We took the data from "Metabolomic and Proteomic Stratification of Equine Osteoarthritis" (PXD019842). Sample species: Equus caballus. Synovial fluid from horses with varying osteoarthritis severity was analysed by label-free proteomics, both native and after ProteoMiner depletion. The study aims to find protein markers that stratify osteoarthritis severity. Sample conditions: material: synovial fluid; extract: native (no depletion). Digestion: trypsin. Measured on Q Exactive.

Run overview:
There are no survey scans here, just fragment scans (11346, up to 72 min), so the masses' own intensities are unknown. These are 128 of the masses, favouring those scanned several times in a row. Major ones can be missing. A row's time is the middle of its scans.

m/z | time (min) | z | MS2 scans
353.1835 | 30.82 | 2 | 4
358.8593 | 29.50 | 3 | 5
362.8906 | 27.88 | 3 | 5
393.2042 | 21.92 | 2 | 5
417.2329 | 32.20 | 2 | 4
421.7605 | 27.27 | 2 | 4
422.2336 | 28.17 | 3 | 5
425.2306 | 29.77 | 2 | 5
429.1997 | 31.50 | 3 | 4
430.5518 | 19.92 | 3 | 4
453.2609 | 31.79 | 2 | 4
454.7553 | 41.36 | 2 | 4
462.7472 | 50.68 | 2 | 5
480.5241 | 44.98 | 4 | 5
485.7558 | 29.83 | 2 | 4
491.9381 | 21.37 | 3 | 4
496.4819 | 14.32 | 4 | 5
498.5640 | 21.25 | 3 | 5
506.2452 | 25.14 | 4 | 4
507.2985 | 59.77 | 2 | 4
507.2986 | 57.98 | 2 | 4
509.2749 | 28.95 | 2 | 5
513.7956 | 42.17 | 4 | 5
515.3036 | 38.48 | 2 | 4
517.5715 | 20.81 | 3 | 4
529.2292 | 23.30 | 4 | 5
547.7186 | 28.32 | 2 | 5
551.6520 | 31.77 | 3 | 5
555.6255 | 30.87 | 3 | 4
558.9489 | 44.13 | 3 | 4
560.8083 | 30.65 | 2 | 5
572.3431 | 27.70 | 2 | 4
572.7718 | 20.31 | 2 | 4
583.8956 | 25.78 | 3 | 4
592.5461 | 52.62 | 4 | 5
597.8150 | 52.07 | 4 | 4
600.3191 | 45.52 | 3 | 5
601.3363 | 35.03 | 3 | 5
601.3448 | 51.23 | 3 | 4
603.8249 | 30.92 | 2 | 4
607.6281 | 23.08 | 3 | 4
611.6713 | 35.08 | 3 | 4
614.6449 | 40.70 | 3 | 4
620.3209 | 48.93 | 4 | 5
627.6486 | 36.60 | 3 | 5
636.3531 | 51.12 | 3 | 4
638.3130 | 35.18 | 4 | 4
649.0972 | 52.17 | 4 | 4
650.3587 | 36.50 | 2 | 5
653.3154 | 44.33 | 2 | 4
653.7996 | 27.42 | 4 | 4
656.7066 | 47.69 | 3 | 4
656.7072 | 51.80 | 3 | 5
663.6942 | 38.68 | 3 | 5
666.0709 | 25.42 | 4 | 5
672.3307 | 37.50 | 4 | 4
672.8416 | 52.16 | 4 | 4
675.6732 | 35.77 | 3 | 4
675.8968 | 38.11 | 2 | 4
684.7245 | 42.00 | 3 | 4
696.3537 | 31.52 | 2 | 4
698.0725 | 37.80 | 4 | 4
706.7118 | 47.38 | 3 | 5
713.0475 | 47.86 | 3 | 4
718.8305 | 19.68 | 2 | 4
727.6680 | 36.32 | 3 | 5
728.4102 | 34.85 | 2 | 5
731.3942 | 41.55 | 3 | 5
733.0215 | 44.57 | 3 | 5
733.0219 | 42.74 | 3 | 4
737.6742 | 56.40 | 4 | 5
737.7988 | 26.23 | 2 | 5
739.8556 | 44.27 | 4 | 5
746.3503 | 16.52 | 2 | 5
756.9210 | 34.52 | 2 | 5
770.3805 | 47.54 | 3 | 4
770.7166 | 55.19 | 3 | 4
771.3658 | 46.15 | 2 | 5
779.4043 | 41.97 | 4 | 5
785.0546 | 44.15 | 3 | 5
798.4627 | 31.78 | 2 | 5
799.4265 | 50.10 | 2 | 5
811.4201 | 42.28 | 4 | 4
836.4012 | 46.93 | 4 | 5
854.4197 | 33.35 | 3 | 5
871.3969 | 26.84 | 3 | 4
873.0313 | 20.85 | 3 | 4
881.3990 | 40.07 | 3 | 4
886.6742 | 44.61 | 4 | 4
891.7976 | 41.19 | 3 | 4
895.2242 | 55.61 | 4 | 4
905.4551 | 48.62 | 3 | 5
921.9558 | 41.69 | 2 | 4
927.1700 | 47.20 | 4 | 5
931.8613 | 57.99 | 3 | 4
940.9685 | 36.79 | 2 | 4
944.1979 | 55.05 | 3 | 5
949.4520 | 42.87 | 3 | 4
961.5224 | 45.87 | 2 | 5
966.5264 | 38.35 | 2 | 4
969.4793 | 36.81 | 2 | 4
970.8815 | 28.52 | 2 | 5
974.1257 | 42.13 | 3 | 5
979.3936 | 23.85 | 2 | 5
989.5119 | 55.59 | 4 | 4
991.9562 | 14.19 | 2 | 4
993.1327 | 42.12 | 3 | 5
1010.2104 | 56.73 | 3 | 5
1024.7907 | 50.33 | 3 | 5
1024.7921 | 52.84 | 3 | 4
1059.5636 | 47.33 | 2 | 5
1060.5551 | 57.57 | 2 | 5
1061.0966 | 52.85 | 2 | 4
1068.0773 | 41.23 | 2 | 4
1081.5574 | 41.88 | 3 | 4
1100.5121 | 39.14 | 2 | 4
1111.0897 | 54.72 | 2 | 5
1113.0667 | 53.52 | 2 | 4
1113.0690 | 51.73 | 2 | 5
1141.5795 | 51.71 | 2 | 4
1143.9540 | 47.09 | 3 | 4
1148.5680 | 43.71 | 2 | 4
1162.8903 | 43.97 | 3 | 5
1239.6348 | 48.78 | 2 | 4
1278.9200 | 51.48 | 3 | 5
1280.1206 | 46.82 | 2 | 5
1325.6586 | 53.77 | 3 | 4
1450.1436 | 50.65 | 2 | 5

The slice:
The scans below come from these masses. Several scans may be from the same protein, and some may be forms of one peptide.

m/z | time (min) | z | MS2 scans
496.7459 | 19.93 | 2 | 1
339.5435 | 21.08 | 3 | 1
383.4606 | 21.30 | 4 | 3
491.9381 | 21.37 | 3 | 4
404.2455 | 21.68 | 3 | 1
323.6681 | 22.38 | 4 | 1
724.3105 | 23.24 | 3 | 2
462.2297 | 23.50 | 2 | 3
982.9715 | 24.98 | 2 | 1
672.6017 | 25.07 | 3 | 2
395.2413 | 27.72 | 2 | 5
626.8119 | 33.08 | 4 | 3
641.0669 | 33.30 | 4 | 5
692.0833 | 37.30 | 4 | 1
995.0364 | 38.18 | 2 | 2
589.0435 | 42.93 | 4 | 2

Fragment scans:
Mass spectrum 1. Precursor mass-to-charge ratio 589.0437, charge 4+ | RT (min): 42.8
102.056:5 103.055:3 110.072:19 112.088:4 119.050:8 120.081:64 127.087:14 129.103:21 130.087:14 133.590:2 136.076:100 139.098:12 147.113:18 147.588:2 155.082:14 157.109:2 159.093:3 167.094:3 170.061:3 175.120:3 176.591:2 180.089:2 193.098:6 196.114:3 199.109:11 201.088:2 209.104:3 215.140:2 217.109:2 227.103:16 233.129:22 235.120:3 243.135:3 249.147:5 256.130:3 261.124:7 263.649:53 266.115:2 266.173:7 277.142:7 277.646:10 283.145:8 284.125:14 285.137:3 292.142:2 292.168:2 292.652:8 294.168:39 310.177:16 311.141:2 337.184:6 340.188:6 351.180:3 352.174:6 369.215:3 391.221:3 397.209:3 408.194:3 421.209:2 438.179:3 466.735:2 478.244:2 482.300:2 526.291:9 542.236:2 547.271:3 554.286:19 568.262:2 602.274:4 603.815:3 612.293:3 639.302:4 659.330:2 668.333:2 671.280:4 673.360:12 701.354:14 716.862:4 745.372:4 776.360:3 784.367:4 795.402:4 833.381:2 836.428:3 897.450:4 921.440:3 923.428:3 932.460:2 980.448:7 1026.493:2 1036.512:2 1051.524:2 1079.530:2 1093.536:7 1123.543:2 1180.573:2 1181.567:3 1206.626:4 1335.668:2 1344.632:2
Candidate peptides:
1. RHPYFYGPELLFH(+57.02)AEEYK, moderate, 70%
2. none of these, very weak, 30%
Protein: Albumin (ALB, P35747), if the peptide is right
Fragment matches:
102.056  immonium E
110.072  immonium H
112.088  immonium R-NH3
120.081  immonium F
127.087  internal GP-CO
129.103  y(1)-H2O
130.087  y(1)-NH3
136.076  immonium Y
147.113  y(1)
147.588  b(2)²⁺
155.082  internal GP
196.114  b(3)²⁺
199.109  internal PE-CO
201.088  internal AE
215.140  internal EL-CO
227.103  internal PE
233.129  internal PY-CO
235.120  internal HP
243.135  internal EL
261.124  internal PY
266.115  internal GPE-H2O
266.173  a(2)
277.142  b(2)-NH3
277.646  b(4)²⁺
283.145  internal YF-CO
284.125  internal GPE
292.168  y(2)-H2O
294.168  b(2)
310.177  y(2)
311.141  internal YF
340.188  internal PEL
351.180  b(5)²⁺
391.221  b(3)
397.209  internal GPEL
408.194  y(6)-H2O²⁺
421.209  y(3)-H2O
478.244  y(11)³⁺
526.291  a(4)
542.236  internal FH(+57.02)AE
547.271  y(8)²⁺
554.286  b(4)
568.262  y(4)
603.815  y(9)²⁺
639.302  y(5)
659.330  y(10)-H2O²⁺
668.333  y(10)²⁺
673.360  a(5)
701.354  b(5)
716.862  y(11)²⁺
745.372  y(12)²⁺
833.381  y(6)
921.440  b(7)
980.448  y(7)
1093.536  y(8)
1206.626  y(9)
1335.668  y(10)

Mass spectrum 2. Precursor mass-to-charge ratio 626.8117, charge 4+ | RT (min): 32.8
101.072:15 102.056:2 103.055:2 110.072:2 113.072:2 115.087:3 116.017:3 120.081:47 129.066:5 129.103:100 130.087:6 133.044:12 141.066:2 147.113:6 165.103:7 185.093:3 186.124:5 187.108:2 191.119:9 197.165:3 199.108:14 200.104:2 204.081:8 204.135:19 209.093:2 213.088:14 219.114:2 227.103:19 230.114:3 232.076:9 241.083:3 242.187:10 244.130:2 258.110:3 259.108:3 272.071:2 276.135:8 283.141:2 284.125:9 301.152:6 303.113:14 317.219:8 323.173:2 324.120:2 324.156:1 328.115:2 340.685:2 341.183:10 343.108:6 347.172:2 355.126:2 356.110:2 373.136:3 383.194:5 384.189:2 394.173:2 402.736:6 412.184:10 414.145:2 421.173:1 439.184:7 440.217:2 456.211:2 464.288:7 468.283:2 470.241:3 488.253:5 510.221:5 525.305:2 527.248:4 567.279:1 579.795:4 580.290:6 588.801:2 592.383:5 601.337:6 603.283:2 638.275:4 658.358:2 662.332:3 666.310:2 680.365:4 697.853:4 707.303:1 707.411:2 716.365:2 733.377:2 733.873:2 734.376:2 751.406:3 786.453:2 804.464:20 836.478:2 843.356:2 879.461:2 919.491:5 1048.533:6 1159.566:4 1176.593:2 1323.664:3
Candidate peptides:
1. LKPEPDAQC(+57.02)AAFQEDPDKFLGK, very strong, 99%
Protein: Albumin (ALB, P35747)
Fragment matches:
101.072  immonium Q
102.056  immonium E
120.081  immonium F
129.103  y(1)-H2O
130.087  y(1)-NH3
133.044  immonium C(cam)
147.113  y(1)
186.124  y(2)-H2O
187.108  y(2)-NH3
204.135  y(2)
242.187  b(2)
284.125  internal PDA
303.113  internal C(+57.02)AA
317.219  y(3)
324.156  internal PEP
328.115  internal DPD
340.685  b(6)²⁺
341.183  internal PDK
347.172  internal AFQ
355.126  internal QED-H2O
373.136  internal QED
402.736  y(7)²⁺
412.184  internal PDAQ
439.184  internal PEPD
456.211  internal DPDK
464.288  y(4)
468.283  b(4)
488.253  internal PDKF
510.221  internal PEPDA
579.795  y(10)-H2O²⁺
580.290  y(10)-NH3²⁺
588.801  y(10)²⁺
592.383  y(5)
601.337  internal PDKFL
658.358  internal PDKFLG
662.332  y(11)²⁺
680.365  b(6)
697.853  y(12)²⁺
707.411  y(6)
733.377  y(13)²⁺
733.873  y(13)²⁺ isotope
734.376  b(7)-NH3
751.406  b(7)
786.453  y(7)-H2O
804.464  y(7)
879.461  b(8)
919.491  y(8)
1048.533  y(9)
1159.566  y(10)-NH3
1176.593  y(10)
1323.664  y(11)

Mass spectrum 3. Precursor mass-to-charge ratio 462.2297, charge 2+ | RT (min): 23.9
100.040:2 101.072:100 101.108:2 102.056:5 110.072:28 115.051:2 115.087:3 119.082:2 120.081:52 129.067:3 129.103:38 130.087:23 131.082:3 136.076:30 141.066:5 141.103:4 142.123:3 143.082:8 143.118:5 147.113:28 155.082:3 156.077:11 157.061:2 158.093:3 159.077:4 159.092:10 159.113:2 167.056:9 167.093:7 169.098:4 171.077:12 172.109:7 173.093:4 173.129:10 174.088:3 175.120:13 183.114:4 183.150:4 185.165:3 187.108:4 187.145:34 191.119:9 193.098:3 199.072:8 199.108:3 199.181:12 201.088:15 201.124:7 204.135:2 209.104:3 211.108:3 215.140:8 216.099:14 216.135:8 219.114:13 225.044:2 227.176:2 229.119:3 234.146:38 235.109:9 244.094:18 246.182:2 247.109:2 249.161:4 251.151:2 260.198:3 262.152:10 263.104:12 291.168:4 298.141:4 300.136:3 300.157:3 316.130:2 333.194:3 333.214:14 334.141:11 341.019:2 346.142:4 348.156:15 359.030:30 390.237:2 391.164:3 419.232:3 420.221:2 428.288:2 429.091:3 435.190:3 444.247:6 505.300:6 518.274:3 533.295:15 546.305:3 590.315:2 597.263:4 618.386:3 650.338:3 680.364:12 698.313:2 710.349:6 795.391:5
Candidate peptides:
1. (+57.02)-ADFAEVSK, strong, 90%
Protein: Albumin (ALB, P35747)
Fragment matches:
101.072  a(1)
101.108  immonium K
102.056  immonium E
120.081  immonium F
129.067  b(1)
129.103  y(1)-H2O
130.087  y(1)-NH3
147.113  y(1)
216.099  a(2)
216.135  y(2)-H2O
234.146  y(2)
244.094  b(2)
300.157  internal AEV
333.214  y(3)
334.141  internal DFA
348.156  internal FAE
391.164  b(3)
444.247  y(4)-H2O
533.295  y(5)
680.364  y(6)
795.391  y(7)

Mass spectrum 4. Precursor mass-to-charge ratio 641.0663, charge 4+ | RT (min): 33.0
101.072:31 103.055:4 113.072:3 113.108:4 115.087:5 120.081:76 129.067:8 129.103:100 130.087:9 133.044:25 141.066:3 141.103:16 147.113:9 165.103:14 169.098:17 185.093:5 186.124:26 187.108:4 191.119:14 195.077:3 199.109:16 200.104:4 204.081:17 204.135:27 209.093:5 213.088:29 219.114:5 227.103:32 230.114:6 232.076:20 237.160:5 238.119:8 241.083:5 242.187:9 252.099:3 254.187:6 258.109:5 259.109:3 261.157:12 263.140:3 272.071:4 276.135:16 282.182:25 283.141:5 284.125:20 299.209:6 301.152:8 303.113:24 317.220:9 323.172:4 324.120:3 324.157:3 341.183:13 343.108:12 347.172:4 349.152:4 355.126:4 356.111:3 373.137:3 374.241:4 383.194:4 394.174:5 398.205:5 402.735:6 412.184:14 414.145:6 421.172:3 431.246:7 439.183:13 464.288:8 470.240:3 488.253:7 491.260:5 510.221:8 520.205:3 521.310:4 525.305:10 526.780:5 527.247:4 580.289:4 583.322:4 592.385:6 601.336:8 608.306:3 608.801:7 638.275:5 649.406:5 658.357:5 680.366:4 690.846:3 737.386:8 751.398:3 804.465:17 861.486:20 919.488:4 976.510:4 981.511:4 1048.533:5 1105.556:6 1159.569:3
Candidate peptides:
1. (+57.02)-LKPEPDAQC(+57.02)AAFQEDPDKFLGK, weak, 50%
2. LK(+57.02)PEPDAQC(+57.02)AAFQEDPDKFLGK, very weak, 15%
3. none of these, very weak, 35%
Protein: Albumin (ALB, P35747), if the peptide is right
Fragment matches (first sequence):
101.072  immonium Q
120.081  immonium F
129.103  y(1)-H2O
130.087  y(1)-NH3
133.044  immonium C(cam)
141.103  b(2)-H2O²⁺
147.113  y(1)
186.124  y(2)-H2O
187.108  y(2)-NH3
204.135  y(2)
282.182  b(2)-NH3
284.125  internal PDA
299.209  b(2)
303.113  internal C(+57.02)AA
317.220  y(3)
324.157  internal PEP
341.183  internal PDK
347.172  internal AFQ
355.126  internal QED-H2O
373.137  internal QED
402.735  y(7)²⁺
412.184  internal PDAQ
439.183  internal PEPD
464.288  y(4)
488.253  internal PDKF
510.221  internal PEPDA
520.205  internal FQED
525.305  b(4)
580.289  y(10)-NH3²⁺
592.385  y(5)
601.336  internal PDKFL
658.357  internal PDKFLG
737.386  b(6)
804.465  y(7)
919.488  y(8)
1048.533  y(9)
1159.569  y(10)-NH3

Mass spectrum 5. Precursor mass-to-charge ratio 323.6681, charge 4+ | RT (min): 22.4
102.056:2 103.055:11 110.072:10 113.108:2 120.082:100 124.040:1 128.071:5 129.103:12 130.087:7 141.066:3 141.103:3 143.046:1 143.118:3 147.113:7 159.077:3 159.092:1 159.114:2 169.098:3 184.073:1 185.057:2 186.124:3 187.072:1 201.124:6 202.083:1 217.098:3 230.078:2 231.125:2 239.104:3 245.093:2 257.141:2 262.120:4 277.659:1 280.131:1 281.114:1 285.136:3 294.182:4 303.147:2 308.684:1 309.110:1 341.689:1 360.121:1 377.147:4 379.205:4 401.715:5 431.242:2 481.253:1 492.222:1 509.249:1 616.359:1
Candidate peptides:
1. FNDLGEK(+57.02)HFK, moderate, 80%
2. FNDLGEKH(+57.02)FK, very weak, 10%
Protein: Albumin (ALB, P35747)
Fragment matches (first sequence):
102.056  immonium E
110.072  immonium H
120.082  immonium F
129.103  y(1)-H2O
130.087  y(1)-NH3
147.113  y(1)
159.077  internal GE-CO
187.072  internal GE
202.083  internal ND-CO
230.078  internal ND
245.093  b(2)-NH3
257.141  internal HF-CO
262.120  b(2)
285.136  internal HF
294.182  y(2)
308.684  y(4)²⁺
360.121  b(3)-NH3
377.147  b(3)
401.715  y(6)²⁺
431.242  y(3)
509.249  internal GEK(+57.02)H
616.359  y(4)

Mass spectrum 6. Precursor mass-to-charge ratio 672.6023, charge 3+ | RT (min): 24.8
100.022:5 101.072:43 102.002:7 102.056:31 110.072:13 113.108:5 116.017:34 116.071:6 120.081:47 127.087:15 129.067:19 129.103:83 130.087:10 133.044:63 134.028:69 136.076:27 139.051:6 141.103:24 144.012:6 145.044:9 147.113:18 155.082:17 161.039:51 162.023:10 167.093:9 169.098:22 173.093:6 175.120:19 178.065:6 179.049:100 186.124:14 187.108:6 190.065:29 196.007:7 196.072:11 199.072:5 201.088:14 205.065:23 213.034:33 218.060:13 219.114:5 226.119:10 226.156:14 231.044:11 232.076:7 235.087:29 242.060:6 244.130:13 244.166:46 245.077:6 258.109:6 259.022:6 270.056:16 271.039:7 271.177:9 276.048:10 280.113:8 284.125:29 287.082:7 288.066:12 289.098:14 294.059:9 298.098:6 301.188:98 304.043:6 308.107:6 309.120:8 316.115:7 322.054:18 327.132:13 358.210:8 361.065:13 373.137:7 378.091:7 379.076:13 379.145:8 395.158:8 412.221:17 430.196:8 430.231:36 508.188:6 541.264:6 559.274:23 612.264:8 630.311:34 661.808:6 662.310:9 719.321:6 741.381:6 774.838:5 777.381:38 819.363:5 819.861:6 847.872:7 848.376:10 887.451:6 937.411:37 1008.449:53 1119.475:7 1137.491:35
Candidate peptides:
1. C(+57.02)C(+57.02)GAEDK(+58.01)EAC(+57.02)FAEEGPK, moderate, 70%
2. none of these, very weak, 30%
Protein: a variant or close relative of Albumin (ALB, P35747), if the peptide is right
Fragment matches:
102.056  immonium E
120.081  immonium F
129.103  y(1)-H2O
130.087  y(1)-NH3
133.044  a(1)
147.113  y(1)
226.156  y(2)-H2O
244.166  y(2)
258.109  internal GAE
284.125  internal EGP
289.098  internal C(+57.02)GA
301.188  y(3)
316.115  internal AED
373.137  internal GAED
378.091  b(3)
379.145  internal AC(+57.02)F
412.221  y(4)-H2O
430.231  y(4)
508.188  internal EAC(+57.02)F
541.264  y(5)-H2O
559.274  y(5)
630.311  y(6)
777.381  y(7)
819.861  y(14)²⁺
937.411  y(8)
1008.449  y(9)
1119.475  y(10)-H2O
1137.491  y(10)

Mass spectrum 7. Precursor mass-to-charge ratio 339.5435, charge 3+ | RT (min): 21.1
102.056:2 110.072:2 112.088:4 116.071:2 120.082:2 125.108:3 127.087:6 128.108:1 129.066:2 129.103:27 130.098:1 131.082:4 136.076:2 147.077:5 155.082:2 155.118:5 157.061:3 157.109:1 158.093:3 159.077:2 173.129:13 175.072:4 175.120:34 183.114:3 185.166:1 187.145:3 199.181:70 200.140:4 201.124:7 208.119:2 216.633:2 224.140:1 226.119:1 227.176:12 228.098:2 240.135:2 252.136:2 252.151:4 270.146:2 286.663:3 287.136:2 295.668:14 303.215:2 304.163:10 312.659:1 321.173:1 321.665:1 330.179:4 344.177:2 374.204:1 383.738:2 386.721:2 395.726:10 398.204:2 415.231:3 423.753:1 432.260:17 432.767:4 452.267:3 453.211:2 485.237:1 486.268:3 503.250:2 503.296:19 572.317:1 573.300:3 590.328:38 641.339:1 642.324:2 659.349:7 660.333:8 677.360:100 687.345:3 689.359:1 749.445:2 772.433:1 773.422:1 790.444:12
Candidate peptides:
1. ILLSSAKER, very strong, 99%
Protein: Albumin (ALB, P35747)
Fragment matches:
102.056  immonium E
112.088  immonium R-NH3
131.082  internal SA-CO
147.077  internal SS-CO
157.061  internal SS-H2O
157.109  y(1)-H2O
158.093  y(1)-NH3
159.077  internal SA
173.129  internal LS-CO
175.072  internal SS
175.120  y(1)
183.114  internal LS-H2O
199.181  a(2)
200.140  internal AK
201.124  internal LS
208.119  y(3)-NH3²⁺
216.633  y(3)²⁺
227.176  b(2)
252.151  y(4)²⁺
286.663  y(5)-H2O²⁺
287.136  y(2)-NH3
295.668  y(5)²⁺
304.163  y(2)
330.179  y(6)-H2O²⁺
374.204  internal SSAK
386.721  y(7)-H2O²⁺
395.726  y(7)²⁺
415.231  y(3)-NH3
432.260  y(3)
452.267  y(8)²⁺
486.268  y(4)-NH3
503.296  y(4)
572.317  y(5)-H2O
573.300  y(5)-NH3
590.328  y(5)
659.349  y(6)-H2O
660.333  y(6)-NH3
677.360  y(6)
772.433  y(7)-H2O
773.422  y(7)-NH3
790.444  y(7)

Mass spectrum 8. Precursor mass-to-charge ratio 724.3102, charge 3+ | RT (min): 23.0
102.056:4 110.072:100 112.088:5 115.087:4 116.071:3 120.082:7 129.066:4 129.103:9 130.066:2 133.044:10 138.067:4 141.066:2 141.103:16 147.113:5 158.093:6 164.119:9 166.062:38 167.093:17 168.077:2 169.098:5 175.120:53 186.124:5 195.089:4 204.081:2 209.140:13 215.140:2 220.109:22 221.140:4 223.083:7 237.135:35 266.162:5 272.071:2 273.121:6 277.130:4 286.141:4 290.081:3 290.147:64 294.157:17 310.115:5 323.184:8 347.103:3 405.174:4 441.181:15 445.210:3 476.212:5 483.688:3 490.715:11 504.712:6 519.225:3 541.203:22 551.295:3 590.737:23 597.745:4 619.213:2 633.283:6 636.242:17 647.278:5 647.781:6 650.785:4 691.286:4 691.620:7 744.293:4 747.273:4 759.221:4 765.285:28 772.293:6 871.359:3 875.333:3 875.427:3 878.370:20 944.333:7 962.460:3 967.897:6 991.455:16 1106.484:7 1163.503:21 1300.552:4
Candidate peptides:
1. VHK(+57.02)EC(+57.02)C(+57.02)HGDLLEC(+57.02)ADDR, moderate, 65%
2. (+57.02)-VHKEC(+57.02)C(+57.02)HGDLLEC(+57.02)ADDR, very weak, 10%
3. VH(+57.02)KEC(+57.02)C(+57.02)HGDLLEC(+57.02)ADDR, very weak, 10%
4. VHKE(+57.02)C(+57.02)C(+57.02)HGDLLEC(+57.02)ADDR, very weak, 10%
Protein: Albumin (ALB, P35747)
Fragment matches (first sequence):
102.056  immonium E
110.072  immonium H
112.088  immonium R-NH3
133.044  immonium C(cam)
158.093  y(1)-NH3
167.093  internal HG-CO
175.120  y(1)
195.089  internal HG
209.140  a(2)
237.135  b(2)
272.071  internal EC(+57.02)-H2O
273.121  y(2)-NH3
286.141  internal GDL
290.081  internal EC(+57.02)
290.147  y(2)
310.115  y(5)-NH3²⁺
323.184  internal HK(+57.02)
347.103  internal C(+57.02)AD
405.174  y(3)
476.212  y(4)
504.712  b(7)²⁺
551.295  b(4)
590.737  b(9)²⁺
619.213  y(5)-NH3
636.242  y(5)
647.278  b(10)²⁺
647.781  b(10)²⁺ isotope
650.785  y(11)²⁺
691.286  y(16)³⁺
691.620  y(16)³⁺ isotope
747.273  y(6)-H2O
765.285  y(6)
871.359  b(6)
875.333  y(14)²⁺
878.370  y(7)
967.897  y(15)²⁺
991.455  y(8)
1106.484  y(9)
1163.503  y(10)
1300.552  y(11)

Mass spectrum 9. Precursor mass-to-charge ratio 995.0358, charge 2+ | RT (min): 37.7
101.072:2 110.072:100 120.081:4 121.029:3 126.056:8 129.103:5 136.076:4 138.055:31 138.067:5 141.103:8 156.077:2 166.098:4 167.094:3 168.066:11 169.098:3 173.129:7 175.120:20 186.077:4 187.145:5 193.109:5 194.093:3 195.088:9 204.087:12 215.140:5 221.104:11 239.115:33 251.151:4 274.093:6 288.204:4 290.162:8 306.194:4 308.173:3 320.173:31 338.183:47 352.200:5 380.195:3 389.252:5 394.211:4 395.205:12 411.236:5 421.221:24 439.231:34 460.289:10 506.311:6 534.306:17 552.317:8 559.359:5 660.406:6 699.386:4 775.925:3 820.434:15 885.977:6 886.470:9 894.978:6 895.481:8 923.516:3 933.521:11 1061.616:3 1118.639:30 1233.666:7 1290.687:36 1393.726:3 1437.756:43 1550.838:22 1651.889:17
Candidate peptides:
1. SLHTLFGDK(+57.02)LC(+57.02)TVATLR, moderate, 70%
2. SLHTLFGD(+57.02)KLC(+57.02)TVATLR, very weak, 5%
3. none of these, very weak, 25%
Protein: Albumin (ALB, P35747), if the peptide is right
Fragment matches (first sequence):
110.072  immonium H
120.081  immonium F
173.129  a(2)
175.120  y(1)
187.145  internal TL-CO
215.140  internal TL
221.104  internal HT-H2O
239.115  internal HT
251.151  internal LH
288.204  y(2)
320.173  b(3)-H2O
338.183  b(3)
352.200  internal LHT
389.252  y(3)
411.236  a(4)
421.221  b(4)-H2O
439.231  b(4)
460.289  y(4)
534.306  b(5)-H2O
552.317  b(5)
559.359  y(5)
660.406  y(6)
699.386  b(6)
775.925  y(13)²⁺
820.434  y(7)
885.977  y(15)-H2O²⁺
886.470  y(15)-NH3²⁺
894.978  y(15)²⁺
895.481  y(15)²⁺ isotope
933.521  y(8)
1118.639  y(9)
1233.666  y(10)
1290.687  y(11)
1437.756  y(12)
1550.838  y(13)
1651.889  y(14)

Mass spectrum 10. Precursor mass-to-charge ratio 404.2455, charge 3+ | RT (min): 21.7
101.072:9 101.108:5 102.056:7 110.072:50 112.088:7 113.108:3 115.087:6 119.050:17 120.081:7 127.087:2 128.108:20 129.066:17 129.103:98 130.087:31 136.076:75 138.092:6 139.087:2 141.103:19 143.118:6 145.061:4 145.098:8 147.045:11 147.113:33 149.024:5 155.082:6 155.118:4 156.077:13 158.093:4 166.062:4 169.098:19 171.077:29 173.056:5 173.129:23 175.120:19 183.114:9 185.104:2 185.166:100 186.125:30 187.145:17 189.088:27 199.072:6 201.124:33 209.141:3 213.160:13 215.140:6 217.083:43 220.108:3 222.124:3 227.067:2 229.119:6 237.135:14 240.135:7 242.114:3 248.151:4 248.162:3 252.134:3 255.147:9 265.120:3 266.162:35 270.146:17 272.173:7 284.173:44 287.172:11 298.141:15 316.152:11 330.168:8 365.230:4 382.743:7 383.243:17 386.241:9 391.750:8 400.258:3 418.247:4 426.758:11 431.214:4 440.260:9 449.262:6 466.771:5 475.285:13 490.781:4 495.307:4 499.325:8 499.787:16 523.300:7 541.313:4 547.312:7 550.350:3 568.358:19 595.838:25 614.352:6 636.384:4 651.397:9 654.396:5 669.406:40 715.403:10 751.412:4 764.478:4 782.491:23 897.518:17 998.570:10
Candidate peptides:
1. IVTDLTK(+57.02)VHK, very weak, 35%
2. LVTDLTK(+57.02)VHK, very weak, 35%
3. none of these, very weak, 30%
Protein: Albumin (ALB, P35747), if the peptide is right
Fragment matches (first sequence):
101.108  immonium K
110.072  immonium H
129.103  y(1)-H2O
130.087  y(1)-NH3
147.113  y(1)
185.166  a(2)
213.160  b(2)
266.162  y(2)-H2O
284.173  y(2)
298.141  internal VTD-H2O
316.152  internal VTD
330.168  internal TDL
365.230  y(3)-H2O
382.743  y(6)-H2O²⁺
383.243  y(3)
386.241  internal TK(+57.02)V
391.750  y(6)²⁺
400.258  internal LTK(+57.02)
431.214  internal TDLT
440.260  y(7)-H2O²⁺
449.262  y(7)²⁺
490.781  y(8)-H2O²⁺
499.325  internal LTK(+57.02)V
499.787  y(8)²⁺
523.300  internal TK(+57.02)VH
550.350  y(4)-H2O
568.358  y(4)
651.397  y(5)-H2O
669.406  y(5)
764.478  y(6)-H2O
782.491  y(6)
897.518  y(7)
998.570  y(8)

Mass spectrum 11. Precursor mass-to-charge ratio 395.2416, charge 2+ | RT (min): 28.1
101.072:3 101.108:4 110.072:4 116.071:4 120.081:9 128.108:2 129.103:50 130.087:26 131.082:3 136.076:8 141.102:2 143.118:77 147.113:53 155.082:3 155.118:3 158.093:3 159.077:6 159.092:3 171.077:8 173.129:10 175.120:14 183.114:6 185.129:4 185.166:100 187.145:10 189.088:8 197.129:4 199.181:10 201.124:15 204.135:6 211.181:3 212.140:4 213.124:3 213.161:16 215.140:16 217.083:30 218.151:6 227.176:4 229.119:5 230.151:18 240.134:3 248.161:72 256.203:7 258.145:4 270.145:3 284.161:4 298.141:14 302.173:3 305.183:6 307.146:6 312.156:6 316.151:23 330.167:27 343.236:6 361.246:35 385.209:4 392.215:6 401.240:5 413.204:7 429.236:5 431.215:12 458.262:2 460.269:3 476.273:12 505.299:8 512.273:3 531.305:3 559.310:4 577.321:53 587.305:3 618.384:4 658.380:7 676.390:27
Candidate peptides:
1. IVTDLTK, weak, 50%
2. LVTDLTK, weak, 50%
Protein: Albumin (ALB, P35747)
Fragment matches (first sequence):
101.108  immonium K
129.103  y(1)-H2O
130.087  y(1)-NH3
147.113  y(1)
173.129  internal VT-CO
183.114  internal VT-H2O
185.166  a(2)
187.145  internal LT-CO
189.088  internal TD-CO
197.129  internal LT-H2O
201.124  internal VT
213.161  b(2)
215.140  internal LT
217.083  internal TD
229.119  internal DL
230.151  y(2)-H2O
248.161  y(2)
298.141  internal VTD-H2O
312.156  internal TDL-H2O
316.151  internal VTD
330.167  internal TDL
343.236  y(3)-H2O
361.246  y(3)
401.240  a(4)
429.236  b(4)
431.215  internal TDLT
458.262  y(4)-H2O
476.273  y(4)
559.310  y(5)-H2O
577.321  y(5)
658.380  y(6)-H2O
676.390  y(6)

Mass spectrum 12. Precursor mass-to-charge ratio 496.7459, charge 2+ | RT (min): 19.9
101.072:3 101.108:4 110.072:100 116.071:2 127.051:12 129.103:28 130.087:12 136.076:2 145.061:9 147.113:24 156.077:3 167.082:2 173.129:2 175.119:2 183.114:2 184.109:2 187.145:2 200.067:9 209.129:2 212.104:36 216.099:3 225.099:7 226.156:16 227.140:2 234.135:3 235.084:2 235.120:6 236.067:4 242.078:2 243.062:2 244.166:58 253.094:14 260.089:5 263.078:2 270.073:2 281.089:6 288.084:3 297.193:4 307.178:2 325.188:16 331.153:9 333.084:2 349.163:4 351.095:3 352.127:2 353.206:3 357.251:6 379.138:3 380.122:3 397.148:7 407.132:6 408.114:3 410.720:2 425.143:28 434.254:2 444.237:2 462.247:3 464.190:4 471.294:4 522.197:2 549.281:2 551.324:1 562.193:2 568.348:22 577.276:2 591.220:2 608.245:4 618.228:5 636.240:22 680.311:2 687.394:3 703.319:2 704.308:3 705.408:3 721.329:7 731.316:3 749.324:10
Candidate peptides:
1. (+57.02)-DDHPNLPK, moderate, 70%
2. D(+57.02)DHPNLPK, very weak, 15%
3. none of these, very weak, 15%
Protein: Albumin (ALB, P35747)
Fragment matches (first sequence):
101.108  immonium K
110.072  immonium H
129.103  y(1)-H2O
130.087  y(1)-NH3
145.061  a(1)
147.113  y(1)
184.109  internal PN-CO
212.104  internal PN
225.099  internal DH-CO
226.156  y(2)-H2O
227.140  y(2)-NH3
235.120  internal HP
244.166  y(2)
253.094  internal DH
260.089  a(2)
270.073  b(2)-H2O
288.084  b(2)
325.188  internal PNL
349.163  internal HPN
353.206  y(6)²⁺
357.251  y(3)
397.148  a(3)
407.132  b(3)-H2O
410.720  y(7)²⁺
425.143  b(3)
462.247  internal HPNL
464.190  internal DHPN
471.294  y(4)
522.197  b(4)
551.324  y(5)-NH3
568.348  y(5)
608.245  a(5)
618.228  b(5)-H2O
636.240  b(5)
705.408  y(6)
721.329  a(6)
731.316  b(6)-H2O
749.324  b(6)

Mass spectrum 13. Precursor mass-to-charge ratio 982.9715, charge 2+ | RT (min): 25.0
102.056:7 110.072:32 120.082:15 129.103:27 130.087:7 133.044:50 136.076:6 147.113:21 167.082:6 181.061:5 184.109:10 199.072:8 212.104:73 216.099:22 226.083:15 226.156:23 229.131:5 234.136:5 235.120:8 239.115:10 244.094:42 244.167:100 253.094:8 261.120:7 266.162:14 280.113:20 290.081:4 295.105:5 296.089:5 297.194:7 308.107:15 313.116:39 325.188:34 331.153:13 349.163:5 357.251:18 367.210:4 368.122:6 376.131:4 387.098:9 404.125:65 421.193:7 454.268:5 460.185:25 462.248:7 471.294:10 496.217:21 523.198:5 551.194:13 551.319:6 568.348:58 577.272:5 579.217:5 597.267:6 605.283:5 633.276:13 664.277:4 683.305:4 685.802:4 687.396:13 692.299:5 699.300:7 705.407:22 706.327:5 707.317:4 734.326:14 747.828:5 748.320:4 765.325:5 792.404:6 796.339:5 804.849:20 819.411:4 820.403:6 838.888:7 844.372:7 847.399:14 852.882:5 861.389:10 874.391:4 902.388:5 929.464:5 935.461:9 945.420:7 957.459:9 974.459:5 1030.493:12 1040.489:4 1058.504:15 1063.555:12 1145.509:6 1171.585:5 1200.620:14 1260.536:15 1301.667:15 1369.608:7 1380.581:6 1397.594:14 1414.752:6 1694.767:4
Candidate peptides:
1. NEC(+57.02)FLTHKDDHPNLPK, very strong, 99%
Protein: Albumin (ALB, P35747)
Fragment matches:
102.056  immonium E
110.072  immonium H
120.082  immonium F
129.103  y(1)-H2O
130.087  y(1)-NH3
133.044  immonium C(cam)
147.113  y(1)
184.109  internal PN-CO
212.104  internal PN
216.099  a(2)
226.083  b(2)-H2O
226.156  y(2)-H2O
235.120  internal HP
239.115  internal TH
244.094  b(2)
244.167  y(2)
253.094  internal DH
266.162  internal HK
280.113  internal C(+57.02)F-CO
290.081  internal EC(+57.02)
308.107  internal C(+57.02)F
325.188  internal PNL
349.163  internal HPN
357.251  y(3)
367.210  internal THK
368.122  internal DDH
376.131  a(3)
387.098  b(3)-NH3
404.125  b(3)
421.193  internal C(+57.02)FL
454.268  y(4)-NH3
462.248  internal HPNL
471.294  y(4)
496.217  internal HKDD
523.198  a(4)
551.194  b(4)
551.319  y(5)-NH3
568.348  y(5)
664.277  b(5)
699.300  b(11)²⁺
705.407  y(6)
747.828  b(12)²⁺
765.325  b(6)
796.339  b(13)-NH3²⁺
804.849  b(13)²⁺
852.882  b(14)-NH3²⁺
861.389  b(14)²⁺
874.391  a(7)
902.388  b(7)
935.461  y(8)
974.459  prec-NH3²⁺
1063.555  y(9)
1145.509  b(9)
1200.620  y(10)
1260.536  b(10)
1301.667  y(11)
1369.608  a(11)
1380.581  b(11)-NH3
1397.594  b(11)
1414.752  y(12)

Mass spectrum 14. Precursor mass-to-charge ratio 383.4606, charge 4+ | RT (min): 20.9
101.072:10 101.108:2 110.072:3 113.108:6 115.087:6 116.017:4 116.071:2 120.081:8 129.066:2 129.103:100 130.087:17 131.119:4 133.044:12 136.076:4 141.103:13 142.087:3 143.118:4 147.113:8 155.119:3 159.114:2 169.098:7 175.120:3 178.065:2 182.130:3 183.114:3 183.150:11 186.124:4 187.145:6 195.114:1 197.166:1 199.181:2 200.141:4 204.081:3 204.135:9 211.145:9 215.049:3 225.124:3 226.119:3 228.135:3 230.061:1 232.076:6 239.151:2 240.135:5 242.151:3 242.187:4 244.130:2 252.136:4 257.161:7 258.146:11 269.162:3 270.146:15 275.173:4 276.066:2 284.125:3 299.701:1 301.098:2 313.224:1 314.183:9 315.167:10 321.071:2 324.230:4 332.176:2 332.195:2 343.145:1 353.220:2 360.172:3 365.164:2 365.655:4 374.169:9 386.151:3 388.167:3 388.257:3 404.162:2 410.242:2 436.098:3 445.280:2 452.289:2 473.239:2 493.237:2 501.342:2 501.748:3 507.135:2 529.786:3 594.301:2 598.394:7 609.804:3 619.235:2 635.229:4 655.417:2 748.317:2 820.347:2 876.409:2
Candidate peptides:
1. LKAC(+57.02)C(+57.02)DK(+57.02)PLLQK, moderate, 70%
2. LKAC(+57.02)C(+57.02)D(+57.02)KPLLQK, very weak, 5%
3. none of these, very weak, 25%
Protein: Albumin (ALB, P35747), if the peptide is right
Fragment matches (first sequence):
101.072  immonium Q
101.108  immonium K
129.103  y(1)-H2O
130.087  y(1)-NH3
133.044  immonium C(cam)
147.113  y(1)
242.187  b(2)
257.161  y(2)-H2O
258.146  y(2)-NH3
275.173  y(2)
299.701  y(5)²⁺
313.224  b(3)
365.655  b(6)-H2O²⁺
388.257  y(3)
501.342  y(4)
529.786  y(8)²⁺
598.394  y(5)
609.804  y(9)²⁺
748.317  b(6)

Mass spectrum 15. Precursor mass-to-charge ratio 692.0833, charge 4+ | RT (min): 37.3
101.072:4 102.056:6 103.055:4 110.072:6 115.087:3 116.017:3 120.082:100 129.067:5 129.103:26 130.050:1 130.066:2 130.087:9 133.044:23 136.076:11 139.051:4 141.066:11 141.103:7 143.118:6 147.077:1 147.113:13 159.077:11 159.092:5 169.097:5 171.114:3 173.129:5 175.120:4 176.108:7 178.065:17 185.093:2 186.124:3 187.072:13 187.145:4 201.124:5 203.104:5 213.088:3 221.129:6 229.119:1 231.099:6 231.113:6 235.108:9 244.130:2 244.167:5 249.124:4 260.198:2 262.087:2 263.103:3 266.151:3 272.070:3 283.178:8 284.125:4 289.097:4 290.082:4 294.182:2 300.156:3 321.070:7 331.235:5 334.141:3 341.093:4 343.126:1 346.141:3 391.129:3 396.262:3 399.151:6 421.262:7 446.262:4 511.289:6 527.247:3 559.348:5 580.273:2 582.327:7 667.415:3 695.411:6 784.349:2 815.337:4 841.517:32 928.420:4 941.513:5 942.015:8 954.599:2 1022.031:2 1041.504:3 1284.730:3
Candidate peptides:
1. ADFTEC(+57.02)C(+57.02)PADDKAGC(+57.02)LIPK(+57.02)LDALK, weak, 40%
2. none of these, weak, 60%
Protein: a variant or close relative of Albumin (ALB, P35747), if the peptide is right
Fragment matches:
102.056  immonium E
120.082  immonium F
129.103  y(1)-H2O
130.087  y(1)-NH3
133.044  immonium C(cam)
147.113  y(1)
159.077  a(2)
187.072  b(2)
260.198  y(2)
284.125  internal PAD
289.097  internal AGC(+57.02)
300.156  internal LDA
331.235  y(3)
334.141  b(3)
391.129  internal TEC(+57.02)
396.262  internal IPK(+57.02)
399.151  internal PADD
421.262  y(7)²⁺
446.262  y(4)
511.289  internal PK(+57.02)LD
527.247  internal PADDK
559.348  y(5)
582.327  internal PK(+57.02)LDA
695.411  internal PK(+57.02)LDAL
841.517  y(7)
941.513  y(17)²⁺
942.015  y(17)²⁺ isotope
954.599  y(8)
1284.730  y(11)

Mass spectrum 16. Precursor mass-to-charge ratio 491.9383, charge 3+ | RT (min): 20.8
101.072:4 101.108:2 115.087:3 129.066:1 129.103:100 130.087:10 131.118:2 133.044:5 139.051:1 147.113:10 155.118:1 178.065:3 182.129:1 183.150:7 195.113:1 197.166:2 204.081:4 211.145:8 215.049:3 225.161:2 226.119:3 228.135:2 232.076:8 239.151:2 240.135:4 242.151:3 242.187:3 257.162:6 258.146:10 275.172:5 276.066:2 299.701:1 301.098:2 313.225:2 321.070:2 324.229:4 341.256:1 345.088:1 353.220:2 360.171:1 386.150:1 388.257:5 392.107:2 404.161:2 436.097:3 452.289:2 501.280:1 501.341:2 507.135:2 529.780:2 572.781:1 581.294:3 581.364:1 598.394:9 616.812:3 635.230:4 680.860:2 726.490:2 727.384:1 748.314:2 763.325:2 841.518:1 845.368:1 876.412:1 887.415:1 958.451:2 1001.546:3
Candidate peptides:
1. LKAC(+57.02)C(+57.02)DKPLLQK, very strong, 99%
Protein: Albumin (ALB, P35747)
Fragment matches:
101.072  immonium Q
101.108  immonium K
129.103  y(1)-H2O
130.087  y(1)-NH3
133.044  immonium C(cam)
147.113  y(1)
225.161  b(2)-NH3
242.187  b(2)
257.162  y(2)-H2O
258.146  y(2)-NH3
275.172  y(2)
299.701  y(5)²⁺
313.225  b(3)
324.229  internal PLL
360.171  internal KAC(+57.02)
388.257  y(3)
392.107  internal AC(+57.02)C(+57.02)
404.161  internal C(+57.02)DK
436.097  internal C(+57.02)C(+57.02)D
452.289  internal PLLQ
501.280  y(8)²⁺
501.341  y(4)
507.135  internal AC(+57.02)C(+57.02)D
572.781  y(9)-NH3²⁺
581.294  y(9)²⁺
581.364  y(5)-NH3
598.394  y(5)
616.812  y(10)²⁺
680.860  y(11)²⁺
726.490  y(6)
748.314  b(6)
841.518  y(7)
876.412  b(7)
1001.546  y(8)

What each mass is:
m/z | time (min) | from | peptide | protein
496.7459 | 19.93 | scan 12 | (+57.02)-DDHPNLPK (site uncertain) | ALB
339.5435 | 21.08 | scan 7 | ILLSSAKER | ALB
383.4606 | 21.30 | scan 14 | LKAC(+57.02)C(+57.02)DK(+57.02)PLLQK (uncertain) | ALB, if the peptide is right
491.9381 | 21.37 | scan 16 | LKAC(+57.02)C(+57.02)DKPLLQK | ALB
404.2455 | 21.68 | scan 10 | IVTDLTK(+57.02)VHK (only a guess) | ALB, if the peptide is right
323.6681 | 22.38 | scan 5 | FNDLGEK(+57.02)HFK (site uncertain) | ALB
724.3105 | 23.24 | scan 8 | VHK(+57.02)EC(+57.02)C(+57.02)HGDLLEC(+57.02)ADDR (site uncertain) | ALB
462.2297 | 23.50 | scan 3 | (+57.02)-ADFAEVSK | ALB
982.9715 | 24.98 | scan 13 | NEC(+57.02)FLTHKDDHPNLPK | ALB
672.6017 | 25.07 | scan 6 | C(+57.02)C(+57.02)GAEDK(+58.01)EAC(+57.02)FAEEGPK (uncertain) | a variant or close relative of ALB, if the peptide is right
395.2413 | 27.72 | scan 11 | IVTDLTK (I or L uncertain) | ALB
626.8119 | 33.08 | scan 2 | LKPEPDAQC(+57.02)AAFQEDPDKFLGK | ALB
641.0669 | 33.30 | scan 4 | (+57.02)-LKPEPDAQC(+57.02)AAFQEDPDKFLGK (only a guess) | ALB, if the peptide is right
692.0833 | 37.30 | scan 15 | ADFTEC(+57.02)C(+57.02)PADDKAGC(+57.02)LIPK(+57.02)LDALK (only a guess) | a variant or close relative of ALB, if the peptide is right
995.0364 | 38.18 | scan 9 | SLHTLFGDK(+57.02)LC(+57.02)TVATLR (uncertain) | ALB, if the peptide is right
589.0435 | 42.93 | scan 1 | RHPYFYGPELLFH(+57.02)AEEYK (uncertain) | ALB, if the peptide is right

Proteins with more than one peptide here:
- Scans 2, 3, 5, 7, 8, 11, 12, 13 and 16: 9 peptides of Albumin (ALB, P35747). These scans cover residues 35-44, 123-160, 212-220, 249-280 and 298-309 of its 607 residues. Scans 1, 4, 6, 9, 10, 14 and 15 may belong here too.